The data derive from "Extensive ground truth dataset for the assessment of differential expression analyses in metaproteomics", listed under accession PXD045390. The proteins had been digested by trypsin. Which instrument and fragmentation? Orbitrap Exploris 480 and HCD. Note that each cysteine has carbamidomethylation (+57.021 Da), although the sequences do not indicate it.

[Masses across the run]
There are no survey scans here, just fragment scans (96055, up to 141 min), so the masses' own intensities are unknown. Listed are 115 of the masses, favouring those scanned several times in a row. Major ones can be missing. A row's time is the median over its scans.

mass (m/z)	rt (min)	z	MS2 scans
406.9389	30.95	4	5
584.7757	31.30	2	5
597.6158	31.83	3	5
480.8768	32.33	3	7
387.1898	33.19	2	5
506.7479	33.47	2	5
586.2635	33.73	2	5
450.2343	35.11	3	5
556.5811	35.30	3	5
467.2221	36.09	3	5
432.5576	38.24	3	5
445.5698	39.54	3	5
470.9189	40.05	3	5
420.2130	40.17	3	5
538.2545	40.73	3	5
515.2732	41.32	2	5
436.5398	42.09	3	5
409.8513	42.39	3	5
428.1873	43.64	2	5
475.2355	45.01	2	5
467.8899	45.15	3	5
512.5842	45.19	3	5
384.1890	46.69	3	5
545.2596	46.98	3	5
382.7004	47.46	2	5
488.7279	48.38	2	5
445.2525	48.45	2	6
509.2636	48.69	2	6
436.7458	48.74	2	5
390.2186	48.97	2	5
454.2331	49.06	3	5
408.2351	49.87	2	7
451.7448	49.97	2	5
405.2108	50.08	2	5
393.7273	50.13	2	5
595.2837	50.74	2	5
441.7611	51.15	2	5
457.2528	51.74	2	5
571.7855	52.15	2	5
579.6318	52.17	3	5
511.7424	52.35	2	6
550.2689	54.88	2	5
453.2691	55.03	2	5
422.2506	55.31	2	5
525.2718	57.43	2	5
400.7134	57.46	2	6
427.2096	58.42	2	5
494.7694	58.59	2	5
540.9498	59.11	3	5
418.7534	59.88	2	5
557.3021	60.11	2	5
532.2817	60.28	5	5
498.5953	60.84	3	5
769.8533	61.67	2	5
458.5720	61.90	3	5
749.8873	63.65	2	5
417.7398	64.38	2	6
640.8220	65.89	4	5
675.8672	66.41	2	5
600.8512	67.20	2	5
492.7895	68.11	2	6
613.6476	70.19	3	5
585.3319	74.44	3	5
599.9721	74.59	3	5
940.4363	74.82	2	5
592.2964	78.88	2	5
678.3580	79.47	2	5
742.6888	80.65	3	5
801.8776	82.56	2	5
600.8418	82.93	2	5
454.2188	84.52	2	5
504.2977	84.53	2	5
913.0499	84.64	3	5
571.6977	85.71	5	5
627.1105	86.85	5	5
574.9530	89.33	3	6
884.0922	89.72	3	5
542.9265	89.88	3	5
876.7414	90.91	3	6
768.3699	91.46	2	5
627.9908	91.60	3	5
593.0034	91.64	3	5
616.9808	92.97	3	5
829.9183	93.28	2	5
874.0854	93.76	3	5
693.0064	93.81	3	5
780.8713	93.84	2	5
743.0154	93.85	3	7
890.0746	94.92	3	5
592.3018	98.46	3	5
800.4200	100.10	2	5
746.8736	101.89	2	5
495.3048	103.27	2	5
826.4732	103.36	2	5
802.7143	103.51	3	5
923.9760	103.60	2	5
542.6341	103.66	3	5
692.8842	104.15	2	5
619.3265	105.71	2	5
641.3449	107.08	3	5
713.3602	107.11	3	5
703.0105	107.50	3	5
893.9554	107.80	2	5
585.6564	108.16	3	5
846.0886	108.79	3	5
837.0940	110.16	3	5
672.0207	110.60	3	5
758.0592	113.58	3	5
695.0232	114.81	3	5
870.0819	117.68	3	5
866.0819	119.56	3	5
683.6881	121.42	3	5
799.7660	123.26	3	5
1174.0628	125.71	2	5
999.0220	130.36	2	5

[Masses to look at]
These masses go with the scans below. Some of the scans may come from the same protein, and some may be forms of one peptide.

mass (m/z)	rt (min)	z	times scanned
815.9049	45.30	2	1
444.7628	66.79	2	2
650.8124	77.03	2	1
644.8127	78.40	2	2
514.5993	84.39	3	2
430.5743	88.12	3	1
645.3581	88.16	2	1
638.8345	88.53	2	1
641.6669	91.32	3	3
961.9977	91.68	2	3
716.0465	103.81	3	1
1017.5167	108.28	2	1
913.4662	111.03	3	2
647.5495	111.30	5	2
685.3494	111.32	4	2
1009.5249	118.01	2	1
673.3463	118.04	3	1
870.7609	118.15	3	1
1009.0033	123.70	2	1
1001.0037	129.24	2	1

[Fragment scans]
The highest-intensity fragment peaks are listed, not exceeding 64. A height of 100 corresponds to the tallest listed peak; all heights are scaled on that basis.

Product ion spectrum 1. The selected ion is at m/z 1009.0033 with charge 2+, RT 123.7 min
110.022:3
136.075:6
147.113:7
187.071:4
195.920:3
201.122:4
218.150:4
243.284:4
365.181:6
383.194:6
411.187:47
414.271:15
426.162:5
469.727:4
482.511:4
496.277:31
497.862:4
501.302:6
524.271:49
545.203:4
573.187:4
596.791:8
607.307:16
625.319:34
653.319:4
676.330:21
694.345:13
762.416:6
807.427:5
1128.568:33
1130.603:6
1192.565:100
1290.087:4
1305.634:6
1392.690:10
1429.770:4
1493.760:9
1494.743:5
Candidate: (pyro)-QLADITSLPGM(ox)ENFSPVAK 0.99
From: Probable sugar-binding periplasmic protein (RL3359, Q1MDY1, Rhizobium johnstonii)
Annotated peaks:
* 147.11 = y1+
* 187.07 = int AD
* 201.12 = y2-NH3+
* 218.15 = y2+
* 383.19 = a4+
* 411.19 = b4+
* 414.27 = y4+
* 496.28 = a5+
* 501.30 = y5+
* 524.27 = b5+
* 545.20 = int PGM(ox)EN
* 596.79 = y11++
* 607.31 = b6-H2O+
* 625.32 = b6+
* 694.35 = b7-H2O+
* 762.42 = y7+
* 807.43 = b8-H2O+
* 1128.57 = y11-CH4SO+
* 1192.57 = y11+
* 1305.63 = b13-CH4SO+
* 1392.69 = y13+

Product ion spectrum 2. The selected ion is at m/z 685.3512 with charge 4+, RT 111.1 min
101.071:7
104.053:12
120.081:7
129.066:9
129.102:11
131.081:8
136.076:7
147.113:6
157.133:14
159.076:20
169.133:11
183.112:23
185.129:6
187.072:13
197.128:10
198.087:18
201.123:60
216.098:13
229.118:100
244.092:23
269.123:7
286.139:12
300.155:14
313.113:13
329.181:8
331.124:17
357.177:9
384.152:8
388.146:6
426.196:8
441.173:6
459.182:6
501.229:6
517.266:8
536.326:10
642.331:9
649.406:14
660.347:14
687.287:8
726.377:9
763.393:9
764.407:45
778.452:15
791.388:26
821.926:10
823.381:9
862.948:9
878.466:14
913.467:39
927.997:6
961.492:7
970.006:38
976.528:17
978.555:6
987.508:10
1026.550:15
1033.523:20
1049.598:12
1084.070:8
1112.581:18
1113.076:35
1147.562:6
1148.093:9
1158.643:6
Candidate: LDAGSAGDIITCRPFDASLELFNKK 0.99
From: Probable sugar-binding periplasmic protein (RL3359, Q1MDY1, Rhizobium johnstonii)
Annotated peaks:
* 101.07 = int AG-CO
* 120.08 = imm. F
* 129.07 = int AG
* 129.10 = y1-H2O+
* 131.08 = int SA-CO
* 147.11 = y1+
* 159.08 = int SA
* 187.07 = int DA
* 198.09 = int AGS-H2O
* 201.12 = a2+
* 216.10 = int AGS
* 229.12 = b2+
* 244.09 = int DAG
* 286.14 = int GDI
* 300.16 = b3+
* 329.18 = a4+
* 331.12 = int DAGS
* 357.18 = b4+
* 426.20 = b5-H2O+
* 536.33 = y4+
* 649.41 = y5+
* 687.29 = b8+
* 778.45 = y6+
* 862.95 = y14++
* 913.47 = b10+
* 961.49 = y16-NH3++
* 970.01 = y16++
* 978.56 = y8+
* 1026.55 = y17++
* 1049.60 = y9+
* 1084.07 = y18++
* 1112.58 = y19++
* 1113.08 = y19++ isotope
* 1148.09 = y20++

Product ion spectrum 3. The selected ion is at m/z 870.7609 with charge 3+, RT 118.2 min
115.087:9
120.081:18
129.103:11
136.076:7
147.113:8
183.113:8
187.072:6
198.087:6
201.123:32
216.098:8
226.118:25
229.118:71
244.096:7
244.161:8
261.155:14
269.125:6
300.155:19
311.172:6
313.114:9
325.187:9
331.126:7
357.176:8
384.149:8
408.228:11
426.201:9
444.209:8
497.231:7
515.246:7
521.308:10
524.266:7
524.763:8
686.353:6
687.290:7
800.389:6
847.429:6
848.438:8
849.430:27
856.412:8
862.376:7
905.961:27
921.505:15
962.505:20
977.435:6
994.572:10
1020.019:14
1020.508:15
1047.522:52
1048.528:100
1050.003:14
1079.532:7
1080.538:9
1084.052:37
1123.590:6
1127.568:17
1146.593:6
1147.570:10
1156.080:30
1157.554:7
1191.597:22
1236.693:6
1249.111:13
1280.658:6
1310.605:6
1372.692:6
Against scan 2, this peptide measures about 128.11 Da lighter. Shared peaks include scan 2's b2+, b3+, b4+, b8+ and y1+. Shifted by that mass, divided by the ion's charge: that scan's y16++ to 905.96 (y15++ here), y17++ to 962.51 (y16++ here), y18++ to 1020.02 (y17++ here), y19++ to 1048.53 (y18++ here), y20++ to 1084.05 (y19++ here).
Candidate: LDAGSAGDIITCRPFDASLELFNK 0.90
From: Probable sugar-binding periplasmic protein (RL3359, Q1MDY1, Rhizobium johnstonii)
Annotated peaks:
* 120.08 = imm. F
* 129.10 = y1-H2O+
* 147.11 = y1+
* 187.07 = int DA
* 198.09 = int AGS-H2O
* 201.12 = a2+
* 216.10 = int AGS
* 229.12 = b2+
* 261.16 = y2+
* 300.16 = b3+
* 331.13 = int DAGS
* 357.18 = b4+
* 408.23 = y3+
* 426.20 = b5-H2O+
* 444.21 = b5+
* 497.23 = b6-H2O+
* 515.25 = b6+
* 521.31 = y4+
* 687.29 = b8+
* 800.39 = b9+
* 849.43 = y14++
* 905.96 = y15++
* 921.51 = y8+
* 962.51 = y16++
* 1020.02 = y17++
* 1048.53 = y18++
* 1084.05 = y19++
* 1127.57 = y20++
* 1147.57 = y21-NH3++
* 1156.08 = y21++
* 1191.60 = y22++
* 1249.11 = y23++
* 1280.66 = y11+

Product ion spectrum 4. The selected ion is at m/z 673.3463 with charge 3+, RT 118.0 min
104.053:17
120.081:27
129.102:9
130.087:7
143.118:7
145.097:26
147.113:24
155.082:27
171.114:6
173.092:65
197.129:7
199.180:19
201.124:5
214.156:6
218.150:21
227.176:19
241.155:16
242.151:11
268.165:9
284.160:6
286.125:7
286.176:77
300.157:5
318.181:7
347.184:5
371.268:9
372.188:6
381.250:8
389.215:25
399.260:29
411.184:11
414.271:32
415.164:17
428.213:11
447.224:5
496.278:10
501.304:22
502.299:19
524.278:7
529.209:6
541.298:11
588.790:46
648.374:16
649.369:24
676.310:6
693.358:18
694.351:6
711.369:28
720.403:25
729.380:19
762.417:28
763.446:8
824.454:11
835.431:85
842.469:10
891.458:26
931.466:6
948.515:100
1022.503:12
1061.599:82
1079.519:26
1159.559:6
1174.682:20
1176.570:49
Against scan 1, this peptide measures about 1.03 Da heavier. The peaks in common include that scan's y1+, y2+, y4+, y5+ and y7+.
Candidate: QLADITSLPGMENFSPVAK 0.99
From: Probable sugar-binding periplasmic protein (RL3359, Q1MDY1, Rhizobium johnstonii)
Annotated peaks:
* 104.05 = imm. M
* 120.08 = imm. F
* 129.10 = y1-H2O+
* 130.09 = y1-NH3+
* 147.11 = y1+
* 201.12 = y2-NH3+
* 214.16 = a2+
* 218.15 = y2+
* 242.15 = b2+
* 268.17 = int LPG
* 284.16 = int SPV
* 300.16 = int LAD
* 411.18 = b4-NH3+
* 414.27 = y4+
* 415.16 = int PGME
* 428.21 = b4+
* 501.30 = y5+
* 524.28 = b5-NH3+
* 529.21 = int PGMEN
* 541.30 = b5+
* 588.79 = y11++
* 648.37 = y6+
* 711.37 = b7-H2O+
* 729.38 = b7+
* 762.42 = y7+
* 824.45 = b8-H2O+
* 842.47 = b8+
* 891.46 = y8+
* 1022.50 = y9+
* 1079.52 = y10+
* 1159.56 = y11-NH3+
* 1176.57 = y11+
Probably mixed in: TAILLDAFLNQK, 2+, precursor 673.89. Ions: b2+ 173.09, b3+ 286.18, y3+ 389.22, b4+ 399.26, y4+ 502.30, y5+ 649.37, y6+ 720.40, y7+ 835.43, y8+ 948.52, y9+ 1061.60, y10+ 1174.68

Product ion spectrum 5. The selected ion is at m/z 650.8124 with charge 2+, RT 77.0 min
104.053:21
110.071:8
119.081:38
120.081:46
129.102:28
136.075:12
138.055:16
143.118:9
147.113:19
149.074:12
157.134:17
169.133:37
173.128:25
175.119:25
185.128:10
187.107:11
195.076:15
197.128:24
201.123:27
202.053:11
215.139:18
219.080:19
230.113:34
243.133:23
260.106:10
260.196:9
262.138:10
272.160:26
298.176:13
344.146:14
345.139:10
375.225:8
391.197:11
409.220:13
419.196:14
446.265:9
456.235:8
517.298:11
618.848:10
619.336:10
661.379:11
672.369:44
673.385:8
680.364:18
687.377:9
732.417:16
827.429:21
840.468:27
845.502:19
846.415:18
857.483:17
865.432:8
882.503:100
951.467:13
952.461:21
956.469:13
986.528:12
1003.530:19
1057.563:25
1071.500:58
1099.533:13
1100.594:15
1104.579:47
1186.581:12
Candidate: TQDEFYAALDK 0.90
From: Probable sugar-binding periplasmic protein (RL3359, Q1MDY1, Rhizobium johnstonii)
Annotated peaks:
* 120.08 = imm. F
* 129.10 = y1-H2O+
* 136.08 = imm. Y
* 147.11 = y1+
* 230.11 = b2+
* 262.14 = y2+
* 345.14 = b3+
* 375.23 = y3+
* 446.27 = y4+
* 517.30 = y5+
* 680.36 = y6+
* 827.43 = y7+
* 956.47 = y8+
* 1071.50 = y9+
Probably mixed in: TVAM(ox)PIPALSER, 2+, precursor 650.85. Ions: y1+ 175.12, b2+ 201.12, b3+ 272.16, b4+ 419.20, y6+ 672.37, y8+ 882.50

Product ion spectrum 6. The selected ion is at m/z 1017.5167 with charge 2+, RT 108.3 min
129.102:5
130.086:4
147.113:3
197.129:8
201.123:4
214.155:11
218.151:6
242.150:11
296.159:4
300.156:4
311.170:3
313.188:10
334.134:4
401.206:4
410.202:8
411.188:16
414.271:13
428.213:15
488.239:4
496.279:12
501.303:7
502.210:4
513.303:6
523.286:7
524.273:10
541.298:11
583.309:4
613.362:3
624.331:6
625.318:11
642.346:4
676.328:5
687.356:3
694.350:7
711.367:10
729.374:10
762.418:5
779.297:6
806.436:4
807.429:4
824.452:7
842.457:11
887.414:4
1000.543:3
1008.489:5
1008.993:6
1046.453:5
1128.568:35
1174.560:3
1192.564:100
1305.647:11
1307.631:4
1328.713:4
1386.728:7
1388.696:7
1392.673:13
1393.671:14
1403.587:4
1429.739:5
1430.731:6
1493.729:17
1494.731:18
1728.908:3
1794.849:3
Compared with scan 4, the neutral mass is about 16.00 Da heavier. The peaks in common include that scan's b5+, b7+, b8+, y1+, y2+, y4+, y5+ and y7+. Moved by the same mass: that scan's y11+ to 1192.56.
Candidate: QLADITSLPGM(ox)ENFSPVAK 0.99
From: Probable sugar-binding periplasmic protein (RL3359, Q1MDY1, Rhizobium johnstonii)
Annotated peaks:
* 129.10 = y1-H2O+
* 130.09 = y1-NH3+
* 147.11 = y1+
* 197.13 = int PV
* 201.12 = y2-NH3+
* 214.16 = a2+
* 218.15 = y2+
* 242.15 = b2+
* 296.16 = b3-NH3+
* 300.16 = int LAD
* 313.19 = b3+
* 410.20 = b4-H2O+
* 411.19 = b4-NH3+
* 414.27 = y4+
* 428.21 = b4+
* 501.30 = y5+
* 513.30 = a5+
* 523.29 = b5-H2O+
* 524.27 = b5-NH3+
* 541.30 = b5+
* 624.33 = b6-H2O+
* 625.32 = b6-NH3+
* 642.35 = b6+
* 711.37 = b7-H2O+
* 729.37 = b7+
* 762.42 = y7+
* 824.45 = b8-H2O+
* 842.46 = b8+
* 1008.99 = prec-NH3++
* 1128.57 = y11-CH4SO+
* 1174.56 = y11-H2O+
* 1192.56 = y11+
* 1305.65 = y12+
* 1392.67 = y13+
* 1393.67 = y13+ isotope
* 1429.74 = y14-CH4SO+
* 1430.73 = y14-CH4SO+ isotope
* 1493.73 = y14+
* 1494.73 = y14+ isotope

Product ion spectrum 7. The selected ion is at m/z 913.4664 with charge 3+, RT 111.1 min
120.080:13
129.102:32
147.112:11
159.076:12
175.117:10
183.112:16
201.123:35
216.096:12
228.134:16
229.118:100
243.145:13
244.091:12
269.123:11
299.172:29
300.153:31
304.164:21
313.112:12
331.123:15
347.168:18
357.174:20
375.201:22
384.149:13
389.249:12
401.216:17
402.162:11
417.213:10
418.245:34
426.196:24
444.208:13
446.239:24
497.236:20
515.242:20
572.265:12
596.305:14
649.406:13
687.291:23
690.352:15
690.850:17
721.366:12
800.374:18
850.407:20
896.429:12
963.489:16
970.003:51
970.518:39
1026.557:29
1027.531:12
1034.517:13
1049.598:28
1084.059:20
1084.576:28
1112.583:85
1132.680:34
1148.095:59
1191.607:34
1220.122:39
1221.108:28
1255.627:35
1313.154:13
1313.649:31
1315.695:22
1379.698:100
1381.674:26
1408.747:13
The same neutral mass as scan 2, in a different charge state and at about the same time. Recurring here: that scan's y1+, y5+, y9+, y16++, y17++, y18++, y19++ and y20++.
Candidate: LDAGSAGDIITCRPFDASLELFNKK 0.99
From: Probable sugar-binding periplasmic protein (RL3359, Q1MDY1, Rhizobium johnstonii)
Annotated peaks:
* 120.08 = imm. F
* 129.10 = y1-H2O+
* 147.11 = y1+
* 159.08 = int SA
* 201.12 = a2+
* 216.10 = int AGS
* 229.12 = b2+
* 243.15 = int NK
* 244.09 = int DAG
* 300.15 = b3+
* 331.12 = int DAGS
* 357.17 = b4+
* 389.25 = y3+
* 426.20 = b5-H2O+
* 444.21 = b5+
* 497.24 = b6-H2O+
* 515.24 = b6+
* 572.27 = b7+
* 649.41 = y5+
* 687.29 = b8+
* 800.37 = b9+
* 970.00 = y16++
* 1026.56 = y17++
* 1049.60 = y9+
* 1084.06 = y18++
* 1112.58 = y19++
* 1148.10 = y20++
* 1191.61 = y21++
* 1220.12 = y22++
* 1255.63 = y23++
* 1313.15 = y24++
* 1313.65 = y24++ isotope
* 1408.75 = y12+
Probably mixed in: FGVAAPTFAIEGM(ox)TLAGR, 2+, precursor 912.97. Ions: y1+ 175.12, b3+ 304.16, b4+ 375.20, b5+ 446.24, y7+ 721.37, y8+ 850.41, y9+ 963.49, y13+ 1379.70

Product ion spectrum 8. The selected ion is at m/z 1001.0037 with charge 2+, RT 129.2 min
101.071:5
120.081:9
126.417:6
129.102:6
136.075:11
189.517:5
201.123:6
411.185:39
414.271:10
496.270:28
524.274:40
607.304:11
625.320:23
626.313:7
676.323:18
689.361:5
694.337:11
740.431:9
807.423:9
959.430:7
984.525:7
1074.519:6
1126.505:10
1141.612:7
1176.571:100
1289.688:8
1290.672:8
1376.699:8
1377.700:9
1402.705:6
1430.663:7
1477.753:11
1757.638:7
Compared with scan 1, the neutral mass is about 16.00 Da lighter. Recurring here: scan 1's b4+, b5+, b6+ and y4+. Moved by the same mass: scan 1's y11+ to 1176.57, y13+ to 1376.70.
Candidate: (pyro)-QLADITSLPGMENFSPVAK 0.90
From: Probable sugar-binding periplasmic protein (RL3359, Q1MDY1, Rhizobium johnstonii)
Annotated peaks:
* 101.07 = imm. Q
* 120.08 = imm. F
* 129.10 = y1-H2O+
* 201.12 = y2-NH3+
* 411.19 = b4+
* 414.27 = y4+
* 524.27 = b5+
* 607.30 = b6-H2O+
* 625.32 = b6+
* 694.34 = b7-H2O+
* 807.42 = b8-H2O+
* 1176.57 = y11+
* 1376.70 = y13+
* 1377.70 = y13+ isotope
* 1477.75 = y14+

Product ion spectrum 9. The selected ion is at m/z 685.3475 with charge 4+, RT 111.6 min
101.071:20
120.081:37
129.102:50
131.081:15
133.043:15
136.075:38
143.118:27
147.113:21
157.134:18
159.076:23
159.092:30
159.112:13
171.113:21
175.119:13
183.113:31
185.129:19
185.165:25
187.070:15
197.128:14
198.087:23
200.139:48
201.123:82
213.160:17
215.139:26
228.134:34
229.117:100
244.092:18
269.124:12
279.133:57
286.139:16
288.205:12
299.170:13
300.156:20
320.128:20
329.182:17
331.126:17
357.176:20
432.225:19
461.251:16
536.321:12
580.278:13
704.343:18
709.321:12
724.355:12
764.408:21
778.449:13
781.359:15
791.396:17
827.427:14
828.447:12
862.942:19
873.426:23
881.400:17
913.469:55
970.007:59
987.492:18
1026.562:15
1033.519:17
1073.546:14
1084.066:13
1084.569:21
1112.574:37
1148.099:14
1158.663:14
The same precursor as scan 2 and at about the same time. Recurring here: that scan's y4+, y6+, y14++, y16++, y17++, y18++, y19++ and y20++.
Candidate: LDAGSAGDIITCRPFDASLELFNKK 0.99
From: Probable sugar-binding periplasmic protein (RL3359, Q1MDY1, Rhizobium johnstonii)
Annotated peaks:
* 120.08 = imm. F
* 129.10 = y1-H2O+
* 133.04 = imm. C(cam)
* 147.11 = y1+
* 201.12 = a2+
* 229.12 = b2+
* 244.09 = int DAG
* 286.14 = int GDI
* 300.16 = b3+
* 329.18 = a4+
* 331.13 = int DAGS
* 357.18 = b4+
* 536.32 = y4+
* 778.45 = y6+
* 862.94 = y14++
* 913.47 = b10+
* 970.01 = y16++
* 1026.56 = y17++
* 1084.07 = y18++
* 1084.57 = y18++ isotope
* 1112.57 = y19++
* 1148.10 = y20++

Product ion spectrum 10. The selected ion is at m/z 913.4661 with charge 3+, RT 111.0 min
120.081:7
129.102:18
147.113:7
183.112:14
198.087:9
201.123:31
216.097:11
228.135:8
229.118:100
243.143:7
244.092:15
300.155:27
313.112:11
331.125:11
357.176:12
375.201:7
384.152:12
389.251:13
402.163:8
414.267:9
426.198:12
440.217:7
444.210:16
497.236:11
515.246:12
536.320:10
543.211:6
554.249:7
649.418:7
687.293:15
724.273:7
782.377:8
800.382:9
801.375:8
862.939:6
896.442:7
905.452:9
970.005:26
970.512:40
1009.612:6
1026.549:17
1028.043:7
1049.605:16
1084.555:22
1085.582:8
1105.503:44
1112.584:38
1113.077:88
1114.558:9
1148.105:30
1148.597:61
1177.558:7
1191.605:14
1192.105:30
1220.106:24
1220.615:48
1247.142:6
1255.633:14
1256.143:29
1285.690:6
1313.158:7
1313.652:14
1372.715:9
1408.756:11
The same neutral mass as scan 2, at another charge and at about the same time. The peaks in common include scan 2's y1+, y4+, y9+, y14++, y16++, y17++, y19++ and y20++.
Candidate: LDAGSAGDIITCRPFDASLELFNKK 0.99
From: Probable sugar-binding periplasmic protein (RL3359, Q1MDY1, Rhizobium johnstonii)
Annotated peaks:
* 120.08 = imm. F
* 129.10 = y1-H2O+
* 147.11 = y1+
* 198.09 = int AGS-H2O
* 201.12 = a2+
* 216.10 = int AGS
* 229.12 = b2+
* 243.14 = int NK
* 244.09 = int DAG
* 300.16 = b3+
* 331.13 = int DAGS
* 357.18 = b4+
* 375.20 = int LFN
* 389.25 = y3+
* 426.20 = b5-H2O+
* 444.21 = b5+
* 497.24 = b6-H2O+
* 515.25 = b6+
* 536.32 = y4+
* 554.25 = b7-H2O+
* 687.29 = b8+
* 782.38 = b9-H2O+
* 800.38 = b9+
* 862.94 = y14++
* 970.01 = y16++
* 970.51 = y16++ isotope
* 1026.55 = y17++
* 1049.61 = y9+
* 1112.58 = y19++
* 1113.08 = y19++ isotope
* 1148.11 = y20++
* 1148.60 = y20++ isotope
* 1191.61 = y21++
* 1192.11 = y21++ isotope
* 1220.11 = y22++
* 1220.62 = y22++ isotope
* 1247.14 = y23-NH3++
* 1255.63 = y23++
* 1256.14 = y23++ isotope
* 1313.16 = y24++
* 1313.65 = y24++ isotope
* 1408.76 = y12+

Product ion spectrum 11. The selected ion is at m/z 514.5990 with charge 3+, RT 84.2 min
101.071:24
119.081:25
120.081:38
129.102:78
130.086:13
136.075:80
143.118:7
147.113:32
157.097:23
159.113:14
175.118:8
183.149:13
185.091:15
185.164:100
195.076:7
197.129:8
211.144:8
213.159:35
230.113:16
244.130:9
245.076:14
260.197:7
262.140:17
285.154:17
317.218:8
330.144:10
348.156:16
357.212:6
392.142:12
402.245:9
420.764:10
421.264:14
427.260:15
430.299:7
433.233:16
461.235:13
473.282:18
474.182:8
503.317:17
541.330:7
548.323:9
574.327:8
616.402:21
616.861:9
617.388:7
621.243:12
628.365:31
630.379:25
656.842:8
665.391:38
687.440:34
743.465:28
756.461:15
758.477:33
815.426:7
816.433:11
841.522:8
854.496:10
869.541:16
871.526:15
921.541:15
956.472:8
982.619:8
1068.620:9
Relative to scan 5, this peptide measures about 241.16 Da heavier. The peaks in common include scan 5's b2+ and y1+. Shifted by that mass: scan 5's y3+ to 616.40 (y5+ here), y4+ to 687.44 (y6+ here), y5+ to 758.48 (y7+ here), y6+ to 921.54 (y8+ here).
Candidate: TQDEFYAALDKIK 0.99
From: Probable sugar-binding periplasmic protein (RL3359, Q1MDY1, Rhizobium johnstonii)
Annotated peaks:
* 101.07 = imm. Q
* 120.08 = imm. F
* 129.10 = y1-H2O+
* 130.09 = y1-NH3+
* 136.08 = imm. Y
* 147.11 = y1+
* 230.11 = b2+
* 260.20 = y2+
* 357.21 = int LDK
* 392.14 = int DEF
* 474.18 = b4+
* 503.32 = y4+
* 616.40 = y5+
* 656.84 = y11++
* 687.44 = y6+
* 758.48 = y7+
* 921.54 = y8+
Probably mixed in: GVQLAELGLK, 2+, precursor 514.31. Ions: b2+ 157.10, b3+ 285.15, y3+ 317.22, y4+ 430.30, y6+ 630.38, y7+ 743.47, y8+ 871.53

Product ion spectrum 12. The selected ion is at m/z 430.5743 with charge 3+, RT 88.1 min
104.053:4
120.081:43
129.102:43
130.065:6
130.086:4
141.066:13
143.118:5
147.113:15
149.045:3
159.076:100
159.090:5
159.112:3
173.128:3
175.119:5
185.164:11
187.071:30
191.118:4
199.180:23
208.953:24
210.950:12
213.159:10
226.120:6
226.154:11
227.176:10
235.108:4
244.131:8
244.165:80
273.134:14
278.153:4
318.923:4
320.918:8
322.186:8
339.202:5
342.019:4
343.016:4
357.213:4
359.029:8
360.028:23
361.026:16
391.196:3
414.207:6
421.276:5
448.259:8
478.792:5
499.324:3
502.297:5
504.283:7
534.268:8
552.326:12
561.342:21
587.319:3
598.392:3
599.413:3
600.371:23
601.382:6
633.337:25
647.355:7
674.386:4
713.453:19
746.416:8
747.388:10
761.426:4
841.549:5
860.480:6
Candidate: DAFDKLGISVPK 0.99
From: Probable sugar-binding periplasmic protein (RL3359, Q1MDY1, Rhizobium johnstonii)
Annotated peaks:
* 120.08 = imm. F
* 129.10 = y1-H2O+
* 130.09 = y1-NH3+
* 147.11 = y1+
* 159.08 = a2+
* 187.07 = b2+
* 226.15 = y2-H2O+
* 244.13 = int DK
* 244.17 = y2+
* 357.21 = int DKL
* 391.20 = int FDK
* 421.28 = y8++
* 478.79 = y9++
* 504.28 = int FDKL
* 552.33 = y10++
* 600.37 = y6+
* 713.45 = y7+
* 841.55 = y8+

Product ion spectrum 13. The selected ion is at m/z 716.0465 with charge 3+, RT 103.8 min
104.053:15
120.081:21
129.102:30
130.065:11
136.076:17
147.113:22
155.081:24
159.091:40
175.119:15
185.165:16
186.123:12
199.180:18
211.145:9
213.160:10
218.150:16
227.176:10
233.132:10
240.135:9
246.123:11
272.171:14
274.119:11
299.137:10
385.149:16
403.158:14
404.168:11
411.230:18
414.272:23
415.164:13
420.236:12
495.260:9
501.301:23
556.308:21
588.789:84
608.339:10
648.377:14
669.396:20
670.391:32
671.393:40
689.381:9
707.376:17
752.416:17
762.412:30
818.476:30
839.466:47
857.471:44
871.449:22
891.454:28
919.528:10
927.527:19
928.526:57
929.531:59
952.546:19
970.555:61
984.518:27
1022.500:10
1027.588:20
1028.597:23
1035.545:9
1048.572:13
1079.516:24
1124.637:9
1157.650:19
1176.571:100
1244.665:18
Against scan 4, this peptide measures about 128.10 Da heavier. The peaks in common include that scan's y5+, y6+, y7+, y8+, y9+, y10+, y11+ and y11++. Moved by the same mass: that scan's b4+ to 556.31 (b5+ here), b5+ to 669.40 (b6+ here), b7+ to 857.47 (b8+ here), b8+ to 970.56 (b9+ here).
Candidate: KQLADITSLPGMENFSPVAK 0.99
From: Probable sugar-binding periplasmic protein (RL3359, Q1MDY1, Rhizobium johnstonii)
Annotated peaks:
* 104.05 = imm. M
* 120.08 = b2-H2O++
* 129.10 = y1-H2O+
* 147.11 = y1+
* 155.08 = int PG
* 211.15 = int LP
* 218.15 = y2+
* 240.14 = b2-NH3+
* 414.27 = y4+
* 415.16 = int PGME
* 420.24 = b8-H2O++
* 501.30 = y5+
* 556.31 = b5+
* 588.79 = y11++
* 648.38 = y6+
* 669.40 = b6+
* 762.41 = y7+
* 839.47 = b8-H2O+
* 857.47 = b8+
* 891.45 = y8+
* 952.55 = b9-H2O+
* 970.56 = b9+
* 1022.50 = y9+
* 1079.52 = y10+
* 1124.64 = b11+
* 1176.57 = y11+

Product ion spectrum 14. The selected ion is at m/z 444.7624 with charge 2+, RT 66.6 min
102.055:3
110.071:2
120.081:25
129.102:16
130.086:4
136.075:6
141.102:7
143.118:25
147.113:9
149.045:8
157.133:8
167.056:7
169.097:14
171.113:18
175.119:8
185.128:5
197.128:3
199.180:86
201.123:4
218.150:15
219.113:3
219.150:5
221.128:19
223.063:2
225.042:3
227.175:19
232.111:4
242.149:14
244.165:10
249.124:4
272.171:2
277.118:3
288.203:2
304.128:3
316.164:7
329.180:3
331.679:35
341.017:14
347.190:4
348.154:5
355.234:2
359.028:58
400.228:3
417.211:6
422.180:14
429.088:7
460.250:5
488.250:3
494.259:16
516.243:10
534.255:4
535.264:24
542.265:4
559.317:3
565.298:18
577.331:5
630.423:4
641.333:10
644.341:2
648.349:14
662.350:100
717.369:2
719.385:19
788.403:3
Candidate: IIPAFEAK 0.99
From: Probable sugar-binding periplasmic protein (RL3359, Q1MDY1, Rhizobium johnstonii)
Annotated peaks:
* 102.06 = imm. E
* 120.08 = imm. F
* 129.10 = y1-H2O+
* 130.09 = y1-NH3+
* 141.10 = int PA-CO
* 147.11 = y1+
* 169.10 = int PA
* 199.18 = a2+
* 201.12 = y2-NH3+
* 218.15 = y2+
* 219.11 = int AF
* 227.18 = b2+
* 249.12 = int FE-CO
* 277.12 = int FE
* 316.16 = int PAF
* 329.18 = y3-H2O+
* 331.68 = y6++
* 347.19 = y3+
* 348.15 = int AFE
* 494.26 = y4+
* 516.24 = int PAFEA
* 565.30 = y5+
* 644.34 = y6-H2O+
* 662.35 = y6+

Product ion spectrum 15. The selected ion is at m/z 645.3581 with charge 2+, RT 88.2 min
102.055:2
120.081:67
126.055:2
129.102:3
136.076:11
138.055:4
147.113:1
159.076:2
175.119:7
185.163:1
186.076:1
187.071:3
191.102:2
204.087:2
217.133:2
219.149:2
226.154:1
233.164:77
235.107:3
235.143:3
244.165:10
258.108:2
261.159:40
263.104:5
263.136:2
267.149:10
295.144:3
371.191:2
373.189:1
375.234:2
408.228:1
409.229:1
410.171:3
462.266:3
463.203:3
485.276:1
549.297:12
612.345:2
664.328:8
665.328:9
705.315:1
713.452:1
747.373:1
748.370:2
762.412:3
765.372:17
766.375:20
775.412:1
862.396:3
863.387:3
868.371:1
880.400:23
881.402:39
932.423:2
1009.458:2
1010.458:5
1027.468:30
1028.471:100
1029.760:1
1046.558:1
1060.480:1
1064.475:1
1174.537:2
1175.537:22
The same neutral mass as scan 12, at another charge and at about the same time. The peaks in common include scan 12's b2+, y1+, y2+ and y7+.
Candidate: DAFDKLGISVPK 0.90
From: Probable sugar-binding periplasmic protein (RL3359, Q1MDY1, Rhizobium johnstonii)
Annotated peaks:
* 120.08 = imm. F
* 129.10 = y1-H2O+
* 147.11 = y1+
* 159.08 = a2+
* 187.07 = b2+
* 226.15 = y2-H2O+
* 244.17 = y2+
* 713.45 = y7+
* 747.37 = b7+
* 1046.56 = b10+
Probably mixed in: IFFDTDSSSIR, 2+, precursor 644.31. Ions: y1+ 175.12, b2+ 261.16, y3+ 375.23, b3+ 408.23, y4+ 462.27, y5+ 549.30, y6+ 664.33, y7+ 765.37, y8+ 880.40, y9+ 1027.47, y10+ 1174.54

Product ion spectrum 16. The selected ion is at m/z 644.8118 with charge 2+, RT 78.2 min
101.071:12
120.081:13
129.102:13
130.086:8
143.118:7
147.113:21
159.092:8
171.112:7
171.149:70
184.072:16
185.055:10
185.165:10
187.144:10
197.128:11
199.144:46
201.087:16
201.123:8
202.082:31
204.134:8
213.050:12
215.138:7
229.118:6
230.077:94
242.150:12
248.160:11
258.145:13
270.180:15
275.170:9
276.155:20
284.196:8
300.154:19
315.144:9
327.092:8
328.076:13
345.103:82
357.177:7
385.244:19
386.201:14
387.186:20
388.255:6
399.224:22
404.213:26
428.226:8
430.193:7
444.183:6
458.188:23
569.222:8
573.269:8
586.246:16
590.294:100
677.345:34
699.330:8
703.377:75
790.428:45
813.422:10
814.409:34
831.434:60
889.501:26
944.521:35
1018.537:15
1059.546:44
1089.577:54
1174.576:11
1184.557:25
Candidate: NDDLQIWQEK 0.99
From: Probable sugar-binding periplasmic protein (RL3359, Q1MDY1, Rhizobium johnstonii)
Annotated peaks:
* 101.07 = imm. Q
* 129.10 = y1-H2O+
* 130.09 = y1-NH3+
* 147.11 = y1+
* 159.09 = imm. W
* 201.12 = int DL-CO
* 202.08 = a2+
* 213.05 = b2-NH3+
* 229.12 = int DL
* 230.08 = b2+
* 242.15 = int LQ
* 258.15 = y2-H2O+
* 276.16 = y2+
* 315.14 = int WQ
* 327.09 = b3-H2O+
* 328.08 = b3-NH3+
* 345.10 = b3+
* 357.18 = int DLQ
* 386.20 = y3-H2O+
* 387.19 = y3-NH3+
* 404.21 = y3+
* 428.23 = int QIW
* 430.19 = a4+
* 458.19 = b4+
* 569.22 = b5-NH3+
* 573.27 = y4-NH3+
* 586.25 = b5+
* 590.29 = y4+
* 699.33 = b6+
* 703.38 = y5+
* 813.42 = y6-H2O+
* 814.41 = y6-NH3+
* 831.43 = y6+
* 944.52 = y7+
* 1059.55 = y8+
* 1174.58 = y9+
Probably mixed in: VVAEVLSSDIAGK, 2+, precursor 644.36. Ions: b2+ 199.14, y2+ 204.13, b3+ 270.18, y3+ 275.17, y4+ 388.26, b4+ 399.22, y7+ 677.35, y8+ 790.43, y9+ 889.50, y10+ 1018.54, y11+ 1089.58

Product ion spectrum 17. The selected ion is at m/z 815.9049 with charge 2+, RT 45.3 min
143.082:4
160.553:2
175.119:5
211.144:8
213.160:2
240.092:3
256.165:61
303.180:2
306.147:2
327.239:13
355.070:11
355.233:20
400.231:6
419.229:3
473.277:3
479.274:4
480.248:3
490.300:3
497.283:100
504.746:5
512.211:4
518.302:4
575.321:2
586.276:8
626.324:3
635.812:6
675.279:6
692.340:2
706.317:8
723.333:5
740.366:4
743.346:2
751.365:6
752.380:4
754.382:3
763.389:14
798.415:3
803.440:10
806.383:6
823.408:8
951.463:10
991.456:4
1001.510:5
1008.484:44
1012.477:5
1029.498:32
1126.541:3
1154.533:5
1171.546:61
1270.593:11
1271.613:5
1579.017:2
Candidate: not identified

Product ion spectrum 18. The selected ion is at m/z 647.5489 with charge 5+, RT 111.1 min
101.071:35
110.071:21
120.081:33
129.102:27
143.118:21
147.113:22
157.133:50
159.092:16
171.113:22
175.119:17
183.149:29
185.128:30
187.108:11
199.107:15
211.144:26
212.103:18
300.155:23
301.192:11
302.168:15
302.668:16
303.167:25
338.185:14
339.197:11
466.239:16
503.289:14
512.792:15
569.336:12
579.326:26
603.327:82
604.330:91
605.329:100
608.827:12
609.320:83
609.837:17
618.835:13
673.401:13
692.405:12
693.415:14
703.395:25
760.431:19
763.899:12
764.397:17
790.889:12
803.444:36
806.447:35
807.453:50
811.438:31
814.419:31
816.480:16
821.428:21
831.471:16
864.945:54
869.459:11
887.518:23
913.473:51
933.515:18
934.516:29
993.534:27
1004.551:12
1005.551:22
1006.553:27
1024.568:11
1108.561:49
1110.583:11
Candidate: unassigned

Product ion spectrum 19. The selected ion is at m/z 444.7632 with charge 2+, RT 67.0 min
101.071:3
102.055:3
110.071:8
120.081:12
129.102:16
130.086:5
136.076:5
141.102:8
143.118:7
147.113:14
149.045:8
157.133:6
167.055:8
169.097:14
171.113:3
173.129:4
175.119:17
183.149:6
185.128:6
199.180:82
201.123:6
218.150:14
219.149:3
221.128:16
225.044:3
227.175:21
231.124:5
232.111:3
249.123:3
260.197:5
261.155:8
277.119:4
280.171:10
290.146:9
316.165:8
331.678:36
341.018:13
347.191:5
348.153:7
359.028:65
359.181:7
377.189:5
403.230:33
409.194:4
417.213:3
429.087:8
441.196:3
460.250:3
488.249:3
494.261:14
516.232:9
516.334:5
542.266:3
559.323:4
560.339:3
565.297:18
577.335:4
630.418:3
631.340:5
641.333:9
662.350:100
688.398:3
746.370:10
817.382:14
Same precursor as scan 14 and at about the same time. Shared peaks include scan 14's b2+, y1+, y2+, y3+, y4+, y5+, y6+ and y6++.
Candidate: IIPAFEAK 0.99
From: Probable sugar-binding periplasmic protein (RL3359, Q1MDY1, Rhizobium johnstonii)
Annotated peaks:
* 102.06 = imm. E
* 120.08 = imm. F
* 129.10 = y1-H2O+
* 130.09 = y1-NH3+
* 141.10 = int PA-CO
* 147.11 = y1+
* 169.10 = int PA
* 199.18 = a2+
* 201.12 = y2-NH3+
* 218.15 = y2+
* 227.18 = b2+
* 249.12 = int FE-CO
* 277.12 = int FE
* 316.17 = int PAF
* 331.68 = y6++
* 347.19 = y3+
* 348.15 = int AFE
* 494.26 = y4+
* 565.30 = y5+
* 662.35 = y6+

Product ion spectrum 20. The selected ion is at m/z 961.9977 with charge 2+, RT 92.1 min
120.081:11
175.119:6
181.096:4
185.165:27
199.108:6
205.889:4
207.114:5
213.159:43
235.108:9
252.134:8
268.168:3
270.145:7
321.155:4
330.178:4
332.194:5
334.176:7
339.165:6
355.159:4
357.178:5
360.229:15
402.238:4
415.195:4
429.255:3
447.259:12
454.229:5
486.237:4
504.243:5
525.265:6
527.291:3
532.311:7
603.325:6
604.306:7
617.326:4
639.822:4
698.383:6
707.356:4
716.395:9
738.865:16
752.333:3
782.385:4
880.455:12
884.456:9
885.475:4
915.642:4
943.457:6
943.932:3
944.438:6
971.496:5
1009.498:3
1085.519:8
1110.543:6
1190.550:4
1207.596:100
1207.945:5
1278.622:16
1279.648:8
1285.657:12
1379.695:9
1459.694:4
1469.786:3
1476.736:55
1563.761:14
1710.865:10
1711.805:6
Candidate: IVFSPTAPTEYNASLNAK 0.99
From: Probable sugar-binding periplasmic protein (RL3359, Q1MDY1, Rhizobium johnstonii)
Annotated peaks:
* 120.08 = imm. F
* 181.10 = int PT-H2O
* 185.17 = a2+
* 199.11 = int PT
* 207.11 = int FS-CO
* 213.16 = b2+
* 235.11 = int FS
* 252.13 = int PTA-H2O
* 270.15 = int PTA
* 332.19 = y3+
* 334.18 = int VFS
* 357.18 = int SPTA
* 360.23 = b3+
* 429.26 = b4-H2O+
* 447.26 = b4+
* 532.31 = y5+
* 604.31 = y11++
* 639.82 = y12++
* 698.38 = b7-H2O+
* 716.40 = b7+
* 738.87 = y14++
* 782.39 = y15++
* 880.46 = y8+
* 1009.50 = y9+
* 1110.54 = y10+
* 1190.55 = y11-NH3+
* 1207.60 = y11+
* 1278.62 = y12+
* 1379.70 = y13+
* 1459.69 = y14-NH3+
* 1476.74 = y14+
* 1563.76 = y15+
* 1710.87 = y16+

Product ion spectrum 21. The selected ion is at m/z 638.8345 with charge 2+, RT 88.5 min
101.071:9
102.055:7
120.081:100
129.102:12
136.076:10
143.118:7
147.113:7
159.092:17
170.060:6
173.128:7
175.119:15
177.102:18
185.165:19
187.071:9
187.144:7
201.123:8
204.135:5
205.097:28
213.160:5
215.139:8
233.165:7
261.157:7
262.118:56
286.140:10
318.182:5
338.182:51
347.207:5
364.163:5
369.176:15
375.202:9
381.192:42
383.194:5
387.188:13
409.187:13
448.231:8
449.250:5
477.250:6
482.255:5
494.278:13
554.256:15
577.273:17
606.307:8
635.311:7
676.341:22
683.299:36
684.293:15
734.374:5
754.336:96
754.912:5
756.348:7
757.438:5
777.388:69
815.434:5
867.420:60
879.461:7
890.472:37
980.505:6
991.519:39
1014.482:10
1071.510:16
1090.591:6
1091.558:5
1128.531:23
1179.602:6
Candidate: ADVTLTVESWR 0.99
From: Probable sugar-binding periplasmic protein (RL3359, Q1MDY1, Rhizobium johnstonii)
Annotated peaks:
* 102.06 = imm. E
* 159.09 = imm. W
* 175.12 = y1+
* 187.07 = b2+
* 286.14 = b3+
* 369.18 = b4-H2O+
* 387.19 = b4+
* 448.23 = y3+
* 577.27 = y4+
* 676.34 = y5+
* 777.39 = y6+
* 890.47 = y7+
* 991.52 = y8+
* 1090.59 = y9+

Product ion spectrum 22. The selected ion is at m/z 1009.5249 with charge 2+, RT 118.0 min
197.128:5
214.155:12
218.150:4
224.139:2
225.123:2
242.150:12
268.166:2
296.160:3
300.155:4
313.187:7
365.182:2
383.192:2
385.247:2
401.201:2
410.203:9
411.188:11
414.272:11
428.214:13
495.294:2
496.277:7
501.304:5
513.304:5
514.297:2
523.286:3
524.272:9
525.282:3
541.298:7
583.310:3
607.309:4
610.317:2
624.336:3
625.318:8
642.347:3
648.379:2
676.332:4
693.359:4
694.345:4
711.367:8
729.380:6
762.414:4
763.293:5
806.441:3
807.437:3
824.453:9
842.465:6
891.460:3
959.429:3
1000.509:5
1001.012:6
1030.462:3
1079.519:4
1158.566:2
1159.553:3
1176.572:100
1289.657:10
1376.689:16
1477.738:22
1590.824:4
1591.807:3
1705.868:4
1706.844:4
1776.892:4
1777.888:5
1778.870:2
Same neutral mass as scan 4, at another charge and at about the same time. Recurring here: scan 4's b8+, y2+, y4+, y5+, y7+, y8+, y10+ and y11+.
Candidate: QLADITSLPGMENFSPVAK 0.90
From: Probable sugar-binding periplasmic protein (RL3359, Q1MDY1, Rhizobium johnstonii)
Annotated peaks:
* 197.13 = int PV
* 214.16 = a2+
* 218.15 = y2+
* 224.14 = b2-H2O+
* 225.12 = b2-NH3+
* 242.15 = b2+
* 268.17 = int LPG
* 296.16 = b3-NH3+
* 300.16 = int LAD
* 313.19 = b3+
* 401.20 = int ADIT
* 410.20 = b4-H2O+
* 411.19 = b4-NH3+
* 414.27 = y4+
* 428.21 = b4+
* 501.30 = y5+
* 513.30 = a5+
* 523.29 = b5-H2O+
* 524.27 = b5-NH3+
* 541.30 = b5+
* 624.34 = b6-H2O+
* 625.32 = b6-NH3+
* 642.35 = b6+
* 711.37 = b7-H2O+
* 729.38 = b7+
* 762.41 = y7+
* 824.45 = b8-H2O+
* 842.47 = b8+
* 891.46 = y8+
* 1000.51 = prec-H2O++
* 1001.01 = prec-NH3++
* 1079.52 = y10+
* 1158.57 = y11-H2O+
* 1159.55 = y11-NH3+
* 1176.57 = y11+
* 1289.66 = y12+
* 1376.69 = y13+
* 1477.74 = y14+
* 1590.82 = y15+
* 1776.89 = y17+
* 1777.89 = y17+ isotope

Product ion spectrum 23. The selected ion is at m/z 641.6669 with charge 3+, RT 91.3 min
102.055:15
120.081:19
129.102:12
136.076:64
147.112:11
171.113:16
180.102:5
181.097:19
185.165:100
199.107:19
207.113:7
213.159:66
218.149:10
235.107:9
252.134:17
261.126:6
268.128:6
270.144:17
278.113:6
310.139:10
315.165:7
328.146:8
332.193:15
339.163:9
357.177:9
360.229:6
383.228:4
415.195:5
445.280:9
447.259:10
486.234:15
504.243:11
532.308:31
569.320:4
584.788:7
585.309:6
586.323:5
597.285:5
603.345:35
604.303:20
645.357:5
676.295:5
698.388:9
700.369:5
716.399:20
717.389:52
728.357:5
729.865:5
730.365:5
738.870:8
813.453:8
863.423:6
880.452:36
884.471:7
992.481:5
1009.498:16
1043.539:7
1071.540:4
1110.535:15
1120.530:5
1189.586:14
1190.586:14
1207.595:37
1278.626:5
Same neutral mass as scan 20, in a different charge state. Shared peaks include scan 20's y5+, y8+, y9+, y10+, y11+, y11++, y12+ and y14++.
Candidate: IVFSPTAPTEYNASLNAK 0.99
From: Probable sugar-binding periplasmic protein (RL3359, Q1MDY1, Rhizobium johnstonii)
Annotated peaks:
* 102.06 = imm. E
* 120.08 = imm. F
* 129.10 = y1-H2O+
* 136.08 = imm. Y
* 147.11 = y1+
* 171.11 = int PT-CO
* 181.10 = int PT-H2O
* 185.17 = a2+
* 199.11 = int PT
* 207.11 = int FS-CO
* 213.16 = b2+
* 218.15 = y2+
* 235.11 = int FS
* 252.13 = int PTA-H2O
* 270.14 = int PTA
* 278.11 = int YN
* 315.17 = y3-NH3+
* 332.19 = y3+
* 357.18 = int SPTA
* 360.23 = b3+
* 445.28 = y4+
* 447.26 = b4+
* 532.31 = y5+
* 586.32 = y6-NH3+
* 597.29 = int PTAPTE
* 603.35 = y6+
* 604.30 = y11++
* 645.36 = b6+
* 676.30 = int PTEYNA
* 698.39 = b7-H2O+
* 700.37 = y7-NH3+
* 716.40 = b7+
* 717.39 = y7+
* 729.87 = y14-H2O++
* 730.37 = y14-NH3++
* 738.87 = y14++
* 813.45 = b8+
* 863.42 = y8-NH3+
* 880.45 = y8+
* 1009.50 = y9+
* 1043.54 = b10+
* 1110.54 = y10+
* 1189.59 = y11-H2O+
* 1190.59 = y11-H2O+ isotope
* 1207.60 = y11+
* 1278.63 = y12+

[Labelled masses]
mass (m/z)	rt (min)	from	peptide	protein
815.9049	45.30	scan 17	unlabelled	-
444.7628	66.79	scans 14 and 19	IIPAFEAK	Probable sugar-binding periplasmic protein (Q1MDY1)
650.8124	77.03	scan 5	TQDEFYAALDK	Probable sugar-binding periplasmic protein (Q1MDY1)
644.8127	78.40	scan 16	NDDLQIWQEK	Probable sugar-binding periplasmic protein (Q1MDY1)
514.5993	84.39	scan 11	TQDEFYAALDKIK	Probable sugar-binding periplasmic protein (Q1MDY1)
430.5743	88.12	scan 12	DAFDKLGISVPK	Probable sugar-binding periplasmic protein (Q1MDY1)
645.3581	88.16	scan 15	DAFDKLGISVPK	Probable sugar-binding periplasmic protein (Q1MDY1)
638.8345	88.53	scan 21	ADVTLTVESWR	Probable sugar-binding periplasmic protein (Q1MDY1)
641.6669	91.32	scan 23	IVFSPTAPTEYNASLNAK	Probable sugar-binding periplasmic protein (Q1MDY1)
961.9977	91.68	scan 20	IVFSPTAPTEYNASLNAK	Probable sugar-binding periplasmic protein (Q1MDY1)
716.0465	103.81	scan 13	KQLADITSLPGMENFSPVAK	Probable sugar-binding periplasmic protein (Q1MDY1)
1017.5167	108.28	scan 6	QLADITSLPGM(ox)ENFSPVAK	Probable sugar-binding periplasmic protein (Q1MDY1)
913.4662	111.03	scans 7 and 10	LDAGSAGDIITCRPFDASLELFNKK	Probable sugar-binding periplasmic protein (Q1MDY1)
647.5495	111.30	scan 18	unlabelled	-
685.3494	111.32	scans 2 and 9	LDAGSAGDIITCRPFDASLELFNKK	Probable sugar-binding periplasmic protein (Q1MDY1)
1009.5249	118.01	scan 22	QLADITSLPGMENFSPVAK	Probable sugar-binding periplasmic protein (Q1MDY1)
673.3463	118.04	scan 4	QLADITSLPGMENFSPVAK	Probable sugar-binding periplasmic protein (Q1MDY1)
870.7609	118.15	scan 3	LDAGSAGDIITCRPFDASLELFNK	Probable sugar-binding periplasmic protein (Q1MDY1)
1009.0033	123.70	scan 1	(pyro)-QLADITSLPGM(ox)ENFSPVAK	Probable sugar-binding periplasmic protein (Q1MDY1)
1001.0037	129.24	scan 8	(pyro)-QLADITSLPGMENFSPVAK	Probable sugar-binding periplasmic protein (Q1MDY1)

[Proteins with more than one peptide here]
- Scans 1, 2, 3, 4, 5, 6, 7, 8, 9, 10, 11, 12, 13, 14, 15, 16, 19, 20, 21, 22 and 23: 11 peptides of Probable sugar-binding periplasmic protein (RL3359, Q1MDY1, Rhizobium johnstonii). These scans cover residues 25-53, 59-120 and 148-172 of its 419 residues.